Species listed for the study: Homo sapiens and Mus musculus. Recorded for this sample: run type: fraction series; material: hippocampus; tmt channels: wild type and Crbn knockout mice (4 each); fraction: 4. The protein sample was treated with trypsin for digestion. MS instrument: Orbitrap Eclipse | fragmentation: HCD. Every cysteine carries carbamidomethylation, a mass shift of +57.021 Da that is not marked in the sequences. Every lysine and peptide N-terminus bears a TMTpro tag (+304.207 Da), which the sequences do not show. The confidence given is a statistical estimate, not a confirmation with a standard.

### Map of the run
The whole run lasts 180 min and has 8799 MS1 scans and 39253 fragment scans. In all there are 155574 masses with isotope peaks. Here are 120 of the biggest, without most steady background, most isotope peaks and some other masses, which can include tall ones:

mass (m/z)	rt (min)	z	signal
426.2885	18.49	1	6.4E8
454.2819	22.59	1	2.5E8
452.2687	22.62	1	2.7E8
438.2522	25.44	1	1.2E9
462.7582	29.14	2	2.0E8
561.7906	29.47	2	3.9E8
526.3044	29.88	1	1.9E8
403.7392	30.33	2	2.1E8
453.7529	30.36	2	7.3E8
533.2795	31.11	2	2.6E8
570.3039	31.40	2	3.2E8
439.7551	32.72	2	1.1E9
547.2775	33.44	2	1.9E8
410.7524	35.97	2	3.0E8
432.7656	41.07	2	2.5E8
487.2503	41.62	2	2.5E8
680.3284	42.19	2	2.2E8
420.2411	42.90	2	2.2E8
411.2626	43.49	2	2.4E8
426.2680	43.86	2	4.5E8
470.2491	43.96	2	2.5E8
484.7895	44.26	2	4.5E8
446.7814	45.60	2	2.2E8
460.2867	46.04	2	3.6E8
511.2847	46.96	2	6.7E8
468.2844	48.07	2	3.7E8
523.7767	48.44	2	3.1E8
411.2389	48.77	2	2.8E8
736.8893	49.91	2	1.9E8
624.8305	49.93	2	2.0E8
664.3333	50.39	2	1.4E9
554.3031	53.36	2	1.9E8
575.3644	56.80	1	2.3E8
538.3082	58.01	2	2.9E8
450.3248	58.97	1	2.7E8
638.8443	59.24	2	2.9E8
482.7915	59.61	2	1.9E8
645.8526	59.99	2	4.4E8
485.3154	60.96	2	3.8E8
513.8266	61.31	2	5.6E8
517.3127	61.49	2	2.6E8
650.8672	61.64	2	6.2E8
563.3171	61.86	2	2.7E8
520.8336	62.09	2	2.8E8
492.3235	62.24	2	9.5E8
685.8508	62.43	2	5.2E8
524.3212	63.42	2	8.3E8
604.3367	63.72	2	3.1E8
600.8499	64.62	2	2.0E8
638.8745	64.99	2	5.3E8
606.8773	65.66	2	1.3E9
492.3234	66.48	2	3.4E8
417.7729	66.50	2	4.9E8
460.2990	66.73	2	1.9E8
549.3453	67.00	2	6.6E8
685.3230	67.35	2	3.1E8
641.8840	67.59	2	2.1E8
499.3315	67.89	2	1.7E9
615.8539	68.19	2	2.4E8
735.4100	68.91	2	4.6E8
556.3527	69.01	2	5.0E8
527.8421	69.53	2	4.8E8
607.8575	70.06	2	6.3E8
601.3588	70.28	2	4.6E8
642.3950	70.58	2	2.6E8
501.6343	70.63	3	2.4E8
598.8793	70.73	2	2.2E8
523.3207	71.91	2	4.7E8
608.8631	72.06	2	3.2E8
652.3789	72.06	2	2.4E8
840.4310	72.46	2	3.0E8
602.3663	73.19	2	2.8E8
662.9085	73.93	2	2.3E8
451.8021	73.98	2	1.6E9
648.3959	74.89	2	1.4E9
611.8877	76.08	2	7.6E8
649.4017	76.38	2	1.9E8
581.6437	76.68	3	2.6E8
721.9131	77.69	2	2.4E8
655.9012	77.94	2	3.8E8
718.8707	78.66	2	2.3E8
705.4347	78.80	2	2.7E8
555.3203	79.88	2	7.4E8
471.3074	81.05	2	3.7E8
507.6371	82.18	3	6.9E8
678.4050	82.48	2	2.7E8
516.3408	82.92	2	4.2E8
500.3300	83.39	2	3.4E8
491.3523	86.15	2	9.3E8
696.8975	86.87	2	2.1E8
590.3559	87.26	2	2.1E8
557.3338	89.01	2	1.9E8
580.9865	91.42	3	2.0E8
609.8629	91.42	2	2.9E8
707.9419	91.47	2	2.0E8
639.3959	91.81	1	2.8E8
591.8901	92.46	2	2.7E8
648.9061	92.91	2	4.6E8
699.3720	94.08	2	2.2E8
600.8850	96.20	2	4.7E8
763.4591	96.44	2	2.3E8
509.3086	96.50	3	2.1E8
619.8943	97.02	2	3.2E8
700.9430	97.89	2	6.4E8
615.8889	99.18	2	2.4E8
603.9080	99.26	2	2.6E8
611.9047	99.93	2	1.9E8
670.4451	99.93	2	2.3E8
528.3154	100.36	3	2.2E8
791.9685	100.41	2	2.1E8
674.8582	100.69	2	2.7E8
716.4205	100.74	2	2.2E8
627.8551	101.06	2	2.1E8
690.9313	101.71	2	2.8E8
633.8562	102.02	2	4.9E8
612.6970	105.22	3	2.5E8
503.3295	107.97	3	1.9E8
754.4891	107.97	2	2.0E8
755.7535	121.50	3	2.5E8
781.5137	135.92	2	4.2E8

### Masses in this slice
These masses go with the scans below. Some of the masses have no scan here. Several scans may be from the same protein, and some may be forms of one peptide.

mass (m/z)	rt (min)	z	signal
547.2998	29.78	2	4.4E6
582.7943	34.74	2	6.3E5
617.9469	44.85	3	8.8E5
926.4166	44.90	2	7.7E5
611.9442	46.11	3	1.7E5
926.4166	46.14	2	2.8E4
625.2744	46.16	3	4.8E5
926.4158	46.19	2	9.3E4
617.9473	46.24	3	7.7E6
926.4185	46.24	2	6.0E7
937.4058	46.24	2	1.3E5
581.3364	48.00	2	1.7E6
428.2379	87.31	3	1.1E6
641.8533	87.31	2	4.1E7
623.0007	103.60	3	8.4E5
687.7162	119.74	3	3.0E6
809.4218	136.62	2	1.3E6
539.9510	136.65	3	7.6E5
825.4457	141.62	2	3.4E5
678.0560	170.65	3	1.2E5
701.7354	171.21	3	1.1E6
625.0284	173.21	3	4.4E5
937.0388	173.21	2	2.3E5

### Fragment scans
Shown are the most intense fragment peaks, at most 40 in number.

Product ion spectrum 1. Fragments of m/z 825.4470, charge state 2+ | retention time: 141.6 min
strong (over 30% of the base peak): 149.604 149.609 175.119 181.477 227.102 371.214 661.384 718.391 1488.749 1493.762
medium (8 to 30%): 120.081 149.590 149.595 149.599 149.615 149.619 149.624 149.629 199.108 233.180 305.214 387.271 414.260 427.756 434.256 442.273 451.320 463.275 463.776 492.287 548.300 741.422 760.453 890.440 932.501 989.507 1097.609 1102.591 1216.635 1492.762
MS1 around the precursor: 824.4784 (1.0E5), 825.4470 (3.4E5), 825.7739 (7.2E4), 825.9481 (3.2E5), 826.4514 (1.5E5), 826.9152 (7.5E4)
Assigned peaks:
718.391 → y6
175.119 → y1
661.384 → b3
1216.635 → y11
989.507 → y9
387.271 → y3
548.300 → b2
305.214 → intact tag
434.256 → b1
932.501 → b6
890.440 → y8
1102.591 → y10
760.453 → b4
Ranking:
  ENIVGDAMEVLR, probability 99%
Source protein: Probable E3 ubiquitin-protein ligase HERC4 (Herc4, Q6PAV2)

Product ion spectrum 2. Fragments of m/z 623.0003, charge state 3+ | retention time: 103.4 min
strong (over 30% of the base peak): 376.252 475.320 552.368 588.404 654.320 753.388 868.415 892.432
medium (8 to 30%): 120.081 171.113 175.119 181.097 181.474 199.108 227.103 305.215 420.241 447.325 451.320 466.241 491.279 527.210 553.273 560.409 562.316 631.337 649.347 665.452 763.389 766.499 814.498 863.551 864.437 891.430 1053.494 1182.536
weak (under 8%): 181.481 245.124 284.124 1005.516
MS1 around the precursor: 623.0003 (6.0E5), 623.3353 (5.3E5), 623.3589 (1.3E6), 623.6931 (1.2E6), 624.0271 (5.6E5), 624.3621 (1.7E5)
Assigned peaks:
588.404 → b3
475.320 → b2
376.252 → b1
654.320 → y6
868.415 → y8
753.388 → y7
199.108 → int PE-CO
227.103 → int PE
1053.494 → y10
553.273 → y5
527.210 → int PEGQD
447.325 → a2
560.409 → a3
466.241 → y4
175.119 → y1
305.215 → intact tag
814.498 → b5
120.081 → imm. F
1182.536 → y11
245.124 → y2-NH3
284.124 → int PEG
Ranking:
  AVLPEGQDVTSGFSR, probability 99%
Source protein: tRNA (guanine(37)-N(1))-methyltransferase (Trmt5, Q9D0C4)
Likely also present: DAASNEIPTLTK (3+, m/z 623.36): y1 451.320, b2 491.279, y2 552.368, b3 562.316, b4 649.347, y3 665.452, b5 763.389, y4 766.499, y5 863.551, b6 892.432, b7 1005.516

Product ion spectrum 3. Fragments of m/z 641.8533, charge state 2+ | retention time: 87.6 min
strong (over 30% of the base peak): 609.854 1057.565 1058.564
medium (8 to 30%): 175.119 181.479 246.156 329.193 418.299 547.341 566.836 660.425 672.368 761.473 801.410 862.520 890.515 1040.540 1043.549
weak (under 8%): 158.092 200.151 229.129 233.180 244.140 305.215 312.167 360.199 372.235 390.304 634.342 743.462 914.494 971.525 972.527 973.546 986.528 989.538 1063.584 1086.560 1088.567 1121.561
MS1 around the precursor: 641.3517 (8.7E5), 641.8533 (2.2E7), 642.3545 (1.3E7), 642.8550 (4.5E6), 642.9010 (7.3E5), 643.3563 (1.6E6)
Assigned peaks:
609.854 → precursor-CH4SO^2
547.341 → b2
175.119 → y1
329.193 → y3-CH4SO
672.368 → y6-CH4SO
660.425 → b3
890.515 → b5
761.473 → b4
418.299 → b1
246.156 → y2
801.410 → y7-CH4SO
862.520 → a5
743.462 → b4-H2O
390.304 → a1
973.546 → b6-CH4SO
158.092 → y1-NH3
305.215 → intact tag
229.129 → y2-NH3
Ranking:
  LELTEM[Oxidation]AR, probability 99%
Source protein: Calbindin (Calb1, P12658)

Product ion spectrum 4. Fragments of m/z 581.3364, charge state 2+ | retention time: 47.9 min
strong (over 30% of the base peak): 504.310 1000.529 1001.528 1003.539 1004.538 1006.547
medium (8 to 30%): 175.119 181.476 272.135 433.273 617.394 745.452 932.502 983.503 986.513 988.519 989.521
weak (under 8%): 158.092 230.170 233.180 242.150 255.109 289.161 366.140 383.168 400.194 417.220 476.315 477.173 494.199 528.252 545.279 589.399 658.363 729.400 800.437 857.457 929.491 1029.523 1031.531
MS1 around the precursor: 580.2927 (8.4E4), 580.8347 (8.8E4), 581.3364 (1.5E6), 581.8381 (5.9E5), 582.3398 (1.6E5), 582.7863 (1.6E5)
Assigned peaks:
504.310 → b3
617.394 → b4
175.119 → y1
745.452 → b5
433.273 → b2
272.135 → y2-NH3
545.279 → y4
729.400 → y6
417.220 → y3
158.092 → y1-NH3
528.252 → y4-NH3
400.194 → y3-NH3
289.161 → y2
658.363 → y5
476.315 → a3
800.437 → y7
589.399 → a4
Ranking:
  GAALQQNR, probability 99%
Source protein: Zinc finger protein 346 (Znf346, Q9R0B7)

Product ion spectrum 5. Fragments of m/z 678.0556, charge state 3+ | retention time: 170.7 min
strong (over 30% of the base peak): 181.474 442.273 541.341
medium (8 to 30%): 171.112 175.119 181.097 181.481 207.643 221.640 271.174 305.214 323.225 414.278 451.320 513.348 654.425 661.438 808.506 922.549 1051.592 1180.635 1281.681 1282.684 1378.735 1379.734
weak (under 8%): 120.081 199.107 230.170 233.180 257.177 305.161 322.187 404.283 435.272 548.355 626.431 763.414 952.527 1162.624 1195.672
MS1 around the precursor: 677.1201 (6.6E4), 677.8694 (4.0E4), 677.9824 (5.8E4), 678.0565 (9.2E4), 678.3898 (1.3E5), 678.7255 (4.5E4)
Assigned peaks:
442.273 → b1
541.341 → b2
654.425 → b3
221.640 → b1^2
414.278 → a1
305.214 → intact tag
175.119 → y1
1051.592 → y8
1282.684 → y10 13C
1379.734 → y11 13C
808.506 → y6
1378.735 → y11
922.549 → y7
1180.635 → y9
1281.681 → y10
271.174 → b2^2
661.438 → y5
513.348 → a2
181.097 → int PT-H2O
171.112 → int PT-CO
322.187 → y2
548.355 → y4
120.081 → imm. F
435.272 → y3
305.161 → y2-NH3
626.431 → a3
199.107 → int PT
1162.624 → y9-H2O
Ranking:
  HVLPTEENFLLLFR, probability 99%
Source protein: Calbindin (Calb1, P12658)

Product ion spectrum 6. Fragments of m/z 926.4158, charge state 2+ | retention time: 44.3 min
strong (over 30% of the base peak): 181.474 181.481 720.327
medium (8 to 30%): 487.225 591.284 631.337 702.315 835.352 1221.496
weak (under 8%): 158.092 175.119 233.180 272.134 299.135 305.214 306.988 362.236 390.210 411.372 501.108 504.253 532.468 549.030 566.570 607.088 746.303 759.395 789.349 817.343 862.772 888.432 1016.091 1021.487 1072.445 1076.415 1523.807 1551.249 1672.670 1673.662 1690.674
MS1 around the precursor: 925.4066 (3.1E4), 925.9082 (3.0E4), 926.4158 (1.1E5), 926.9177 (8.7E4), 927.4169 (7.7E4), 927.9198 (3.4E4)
Assigned peaks:
720.327 → y7
1221.496 → y12
835.352 → y8
591.284 → y6
631.337 → b4
702.315 → y7-H2O
487.225 → y5-NH3
175.119 → y1
362.236 → b1
504.253 → y5
888.432 → b7
817.343 → y8-H2O
759.395 → b6
158.092 → y1-NH3
390.210 → y4
1076.415 → y10-NH3
305.214 → intact tag
272.134 → y3-NH3
Ranking:
  GPGDGAEEDESNTGGR, probability 99%
Source protein: Cell cycle exit and neuronal differentiation protein 1 (Cend1, Q9JKC6)

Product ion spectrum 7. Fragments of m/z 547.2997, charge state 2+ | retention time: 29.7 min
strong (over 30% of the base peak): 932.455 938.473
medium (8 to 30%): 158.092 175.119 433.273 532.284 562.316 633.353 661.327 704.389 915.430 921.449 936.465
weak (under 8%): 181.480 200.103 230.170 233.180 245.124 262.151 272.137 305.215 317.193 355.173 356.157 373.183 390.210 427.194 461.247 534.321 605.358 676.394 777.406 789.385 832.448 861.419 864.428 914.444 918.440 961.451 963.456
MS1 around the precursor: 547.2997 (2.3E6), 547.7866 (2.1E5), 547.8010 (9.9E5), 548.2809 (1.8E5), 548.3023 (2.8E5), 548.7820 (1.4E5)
Assigned peaks:
532.284 → y5
175.119 → y1
633.353 → b3
562.316 → b2
704.389 → b4
433.273 → b1
158.092 → y1-NH3
661.327 → y6
245.124 → y2-NH3
262.151 → y2
461.247 → y4
832.448 → b5
373.183 → y3-NH3
676.394 → a4
390.210 → y3
305.215 → intact tag
534.321 → a2
605.358 → a3
Ranking:
  QEAAQSR, probability 99%
Source protein: PAT complex subunit CCDC47 (Ccdc47, Q9D024)

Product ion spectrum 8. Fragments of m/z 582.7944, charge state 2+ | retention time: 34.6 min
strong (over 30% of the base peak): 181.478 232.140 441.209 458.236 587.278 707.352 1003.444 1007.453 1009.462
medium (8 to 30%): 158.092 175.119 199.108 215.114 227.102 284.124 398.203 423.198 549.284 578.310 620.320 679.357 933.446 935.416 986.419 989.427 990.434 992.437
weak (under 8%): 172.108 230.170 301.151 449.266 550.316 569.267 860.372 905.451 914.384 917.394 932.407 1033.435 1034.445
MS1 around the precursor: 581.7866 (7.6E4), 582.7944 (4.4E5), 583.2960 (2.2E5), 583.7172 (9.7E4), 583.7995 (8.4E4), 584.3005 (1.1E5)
Assigned peaks:
458.236 → y4
232.140 → y2
707.352 → b4
441.209 → y4-NH3
587.278 → y5
175.119 → y1
578.310 → b3
679.357 → a4
227.102 → int EP
158.092 → y1-NH3
933.446 → b6
199.108 → int EP-CO
215.114 → y2-NH3
284.124 → int PEG
449.266 → b2
905.451 → a6
569.267 → y5-H2O
550.316 → a3
Ranking:
  GSEEPEGR, probability 99%
Source protein: Zinc finger protein 346 (Znf346, Q9R0B7)

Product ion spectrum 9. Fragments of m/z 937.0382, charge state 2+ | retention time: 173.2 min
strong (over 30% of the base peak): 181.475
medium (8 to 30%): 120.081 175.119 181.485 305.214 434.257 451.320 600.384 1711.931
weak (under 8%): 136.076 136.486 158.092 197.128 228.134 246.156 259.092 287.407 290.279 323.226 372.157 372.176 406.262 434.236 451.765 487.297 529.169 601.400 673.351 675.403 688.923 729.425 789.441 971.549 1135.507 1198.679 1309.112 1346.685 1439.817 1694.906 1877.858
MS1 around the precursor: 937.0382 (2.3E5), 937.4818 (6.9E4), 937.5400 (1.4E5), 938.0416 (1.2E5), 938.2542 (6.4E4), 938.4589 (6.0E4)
Assigned peaks:
175.119 → y1
600.384 → y5
434.257 → b1
305.214 → intact tag
1439.817 → y12
729.425 → y6
789.441 → b4
406.262 → a1
971.549 → y8
1198.679 → y10
675.403 → b3
158.092 → y1-NH3
487.297 → y4
372.176 → int IQ[Deamidated]E
246.156 → y2
Ranking:
  ELQNLIQ[Deamidated]ELLQAR, probability 98%
Source protein: Calbindin (Calb1, P12658)

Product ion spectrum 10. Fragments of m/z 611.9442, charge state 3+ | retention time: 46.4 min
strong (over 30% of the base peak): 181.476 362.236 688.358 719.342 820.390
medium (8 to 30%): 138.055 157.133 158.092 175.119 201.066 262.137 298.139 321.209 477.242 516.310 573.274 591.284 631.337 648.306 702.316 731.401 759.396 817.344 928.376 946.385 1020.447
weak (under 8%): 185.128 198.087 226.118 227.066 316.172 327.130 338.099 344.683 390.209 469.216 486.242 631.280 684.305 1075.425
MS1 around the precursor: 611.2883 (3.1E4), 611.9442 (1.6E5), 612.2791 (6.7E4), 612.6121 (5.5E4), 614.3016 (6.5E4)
Assigned peaks: none made
Ranking: no reliable match

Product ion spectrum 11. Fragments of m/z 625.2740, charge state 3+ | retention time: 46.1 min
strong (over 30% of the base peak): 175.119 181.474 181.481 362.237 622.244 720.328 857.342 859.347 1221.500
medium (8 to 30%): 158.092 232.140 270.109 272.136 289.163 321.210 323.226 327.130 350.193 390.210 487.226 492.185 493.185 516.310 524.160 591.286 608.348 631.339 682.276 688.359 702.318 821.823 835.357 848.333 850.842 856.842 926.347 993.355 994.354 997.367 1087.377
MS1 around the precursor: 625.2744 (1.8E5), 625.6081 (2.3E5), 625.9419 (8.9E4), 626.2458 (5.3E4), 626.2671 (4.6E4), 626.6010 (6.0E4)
Relative to scan 6, the neutral mass is about 21.98 Da heavier. Recurring here: that scan's b1, b4, y1, y4, y6, y7 and y8.
Assigned peaks:
622.244 → y12^2
720.328 → y7
175.119 → y1
362.237 → b1
631.339 → b4
158.092 → y1-NH3
591.286 → y6
289.163 → y3
688.359 → b5
516.310 → b3
835.357 → y8
702.318 → y7-H2O
327.130 → int PGDG
272.136 → y3-NH3
270.109 → int PGD
390.210 → y4
232.140 → y2
487.226 → y5-NH3
Ranking:
  GPGDGAEEDESNTGGR + a sodium ion in place of a proton (+21.982 Da) (site open), probability 90%
Source protein: Cell cycle exit and neuronal differentiation protein 1 (Cend1, Q9JKC6)

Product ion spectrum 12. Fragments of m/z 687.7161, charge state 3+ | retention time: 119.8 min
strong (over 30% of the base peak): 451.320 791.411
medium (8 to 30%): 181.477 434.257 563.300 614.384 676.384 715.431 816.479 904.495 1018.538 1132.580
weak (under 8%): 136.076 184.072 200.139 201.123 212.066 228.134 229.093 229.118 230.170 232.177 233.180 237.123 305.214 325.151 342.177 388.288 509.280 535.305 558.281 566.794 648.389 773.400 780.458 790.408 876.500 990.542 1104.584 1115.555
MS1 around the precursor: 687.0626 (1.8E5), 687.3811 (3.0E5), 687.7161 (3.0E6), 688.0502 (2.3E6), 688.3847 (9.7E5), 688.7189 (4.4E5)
Assigned peaks:
791.411 → b4
451.320 → y1
816.479 → y4
614.384 → y2
904.495 → b5
563.300 → b2
715.431 → y3
1018.538 → b6
676.384 → b3
1132.580 → b7
434.257 → b1
229.093 → int NN
305.214 → intact tag
136.076 → imm. Y
228.134 → int IN
773.400 → b4-H2O
229.118 → int LD
201.123 → int LD-CO
1115.555 → b7-NH3
648.389 → a3
876.500 → a5
535.305 → a2
200.139 → int IN-CO
342.177 → int INN
1104.584 → a7
990.542 → a6
Ranking:
  Q[Deamidated]ELDINNITTYK, probability 99%
Source protein: Calbindin (Calb1, P12658)

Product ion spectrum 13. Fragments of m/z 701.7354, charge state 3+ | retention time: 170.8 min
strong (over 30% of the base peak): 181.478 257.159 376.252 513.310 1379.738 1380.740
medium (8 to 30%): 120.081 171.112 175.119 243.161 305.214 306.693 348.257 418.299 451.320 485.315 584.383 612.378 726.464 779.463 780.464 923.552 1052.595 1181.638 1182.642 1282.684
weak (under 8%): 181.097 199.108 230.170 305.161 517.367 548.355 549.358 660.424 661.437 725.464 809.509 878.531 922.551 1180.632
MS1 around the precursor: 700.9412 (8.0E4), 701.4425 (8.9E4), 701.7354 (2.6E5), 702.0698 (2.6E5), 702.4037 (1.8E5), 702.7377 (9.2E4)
Compared with scan 5, the neutral mass is about 71.04 Da heavier. Recurring here: scan 5's y1, y4, y5, y7 and y9. Shifted by that mass, divided by the ion's charge: that scan's b1 to 513.310 (b2 here), b1^2 to 257.159 (b2^2 here), b2 to 612.378 (b3 here), b2^2 to 306.693 (b3^2 here), b3 to 725.464 (b4 here).
Assigned peaks:
513.310 → b2
376.252 → b1
257.159 → b2^2
612.378 → b3
485.315 → a2
306.693 → b3^2
175.119 → y1
348.257 → a1
1182.642 → b8 13C
120.081 → imm. F
1181.638 → b8
305.214 → intact tag
584.383 → a3
171.112 → int PT-CO
725.464 → b4
181.097 → int PT-H2O
305.161 → y2-NH3
199.108 → int PT
661.437 → y5
548.355 → y4
1180.632 → y9
922.551 → y7
Ranking:
  AHVLPTEENFLLLFR, probability 99%
Source protein: Calbindin (Calb1, P12658)

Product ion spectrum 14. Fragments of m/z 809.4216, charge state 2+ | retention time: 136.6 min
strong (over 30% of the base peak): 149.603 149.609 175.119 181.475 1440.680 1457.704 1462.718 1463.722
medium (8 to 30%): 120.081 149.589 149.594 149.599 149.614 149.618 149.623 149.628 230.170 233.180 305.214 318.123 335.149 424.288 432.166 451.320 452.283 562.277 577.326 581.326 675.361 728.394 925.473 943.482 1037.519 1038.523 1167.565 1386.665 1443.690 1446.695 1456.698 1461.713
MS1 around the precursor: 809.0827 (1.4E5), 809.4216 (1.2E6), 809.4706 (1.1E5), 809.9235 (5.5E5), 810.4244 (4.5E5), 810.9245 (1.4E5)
Assigned peaks:
175.119 → y1
581.326 → b2
120.081 → imm. F
305.214 → intact tag
1037.519 → y8
432.166 → y3-NH3
318.123 → y2-NH3
452.283 → b1
424.288 → a1
728.394 → b3
335.149 → y2
562.277 → y4
925.473 → b5-H2O
675.361 → y5
943.482 → b5
Ranking:
  FEFQSLLNCR, probability 99%
Source protein: Polyisoprenoid diphosphate/phosphate phosphohydrolase PLPP6 (Plpp6, Q9D4F2)

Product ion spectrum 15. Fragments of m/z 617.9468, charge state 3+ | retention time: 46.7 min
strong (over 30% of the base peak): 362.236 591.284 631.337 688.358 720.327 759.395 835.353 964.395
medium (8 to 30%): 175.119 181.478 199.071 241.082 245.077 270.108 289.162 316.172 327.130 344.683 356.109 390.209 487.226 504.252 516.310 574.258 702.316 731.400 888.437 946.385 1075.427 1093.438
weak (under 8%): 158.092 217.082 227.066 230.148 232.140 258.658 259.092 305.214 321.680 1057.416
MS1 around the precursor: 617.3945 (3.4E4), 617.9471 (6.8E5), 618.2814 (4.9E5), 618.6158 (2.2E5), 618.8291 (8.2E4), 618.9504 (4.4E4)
Same neutral mass as scan 6, in a different charge state, but 2 min later. Recurring here: that scan's b6, b7, y1, y4, y5, y6, y7 and y8.
Assigned peaks:
688.358 → b5
362.236 → b1
591.284 → y6
835.353 → y8
720.327 → y7
759.395 → b6
631.337 → b4
964.395 → y9
516.310 → b3
731.400 → a6
289.162 → y3
390.209 → y4
241.082 → int EE-H2O
1093.438 → y10
702.316 → y7-H2O
504.252 → y5
888.437 → b7
175.119 → y1
946.385 → y9-H2O
1075.427 → y10-H2O
327.130 → int PGDG
245.077 → int ED
574.258 → y6-NH3
270.108 → int PGD
199.071 → int ES-H2O
487.226 → y5-NH3
232.140 → y2
158.092 → y1-NH3
227.066 → int ED-H2O
305.214 → intact tag
217.082 → int ES
259.092 → int EE
Ranking:
  GPGDGAEEDESNTGGR, probability 99%
Source protein: Cell cycle exit and neuronal differentiation protein 1 (Cend1, Q9JKC6)

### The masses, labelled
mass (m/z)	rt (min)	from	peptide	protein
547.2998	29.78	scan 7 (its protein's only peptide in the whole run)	QEAAQSR	Ccdc47 (rests on one peptide)
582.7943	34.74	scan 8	GSEEPEGR	Znf346
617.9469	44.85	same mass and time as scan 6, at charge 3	GPGDGAEEDESNTGGR	Cend1
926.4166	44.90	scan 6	GPGDGAEEDESNTGGR	Cend1
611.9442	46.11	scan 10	unknown	-
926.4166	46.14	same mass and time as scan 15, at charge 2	GPGDGAEEDESNTGGR	Cend1
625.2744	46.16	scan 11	GPGDGAEEDESNTGGR and a sodium ion in place of a proton (+21.982 Da), position not fixed by the fragments	Cend1
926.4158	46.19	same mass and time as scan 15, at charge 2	GPGDGAEEDESNTGGR	Cend1
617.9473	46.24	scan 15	GPGDGAEEDESNTGGR	Cend1
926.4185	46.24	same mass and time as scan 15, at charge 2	GPGDGAEEDESNTGGR	Cend1
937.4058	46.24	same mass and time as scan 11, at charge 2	GPGDGAEEDESNTGGR + a sodium ion in place of a proton (+21.982 Da) (site open)	Cend1
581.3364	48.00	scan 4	GAALQQNR	Znf346
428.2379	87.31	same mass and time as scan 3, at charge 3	LELTEM[Oxidation]AR	Calb1
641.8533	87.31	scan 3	LELTEM[Oxidation]AR	Calb1
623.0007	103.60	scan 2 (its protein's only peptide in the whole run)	AVLPEGQDVTSGFSR	Trmt5 (rests on one peptide)
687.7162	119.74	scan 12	Q[Deamidated]ELDINNITTYK	Calb1
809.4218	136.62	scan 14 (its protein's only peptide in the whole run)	FEFQSLLNCR	Plpp6 (rests on one peptide)
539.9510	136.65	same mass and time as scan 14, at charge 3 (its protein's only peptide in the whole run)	FEFQSLLNCR	Plpp6 (rests on one peptide)
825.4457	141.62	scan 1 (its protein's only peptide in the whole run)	ENIVGDAMEVLR	Herc4 (rests on one peptide)
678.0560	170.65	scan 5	HVLPTEENFLLLFR	Calb1
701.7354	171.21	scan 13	AHVLPTEENFLLLFR	Calb1
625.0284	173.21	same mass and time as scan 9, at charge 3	ELQNLIQ[Deamidated]ELLQAR	Calb1
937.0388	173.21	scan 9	ELQNLIQ[Deamidated]ELLQAR	Calb1

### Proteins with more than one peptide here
- Scans 3, 5, 9, 12 and 13: 5 peptides of Calbindin (Calb1, P12658). These scans cover residues 35-47, 79-93, 162-169 and 224-235 of its 261 residues.
- Scans 4 and 8: 2 peptides of Zinc finger protein 346 (Znf346, Q9R0B7). These scans cover residues 22-29 and 171-178 of its 294 residues.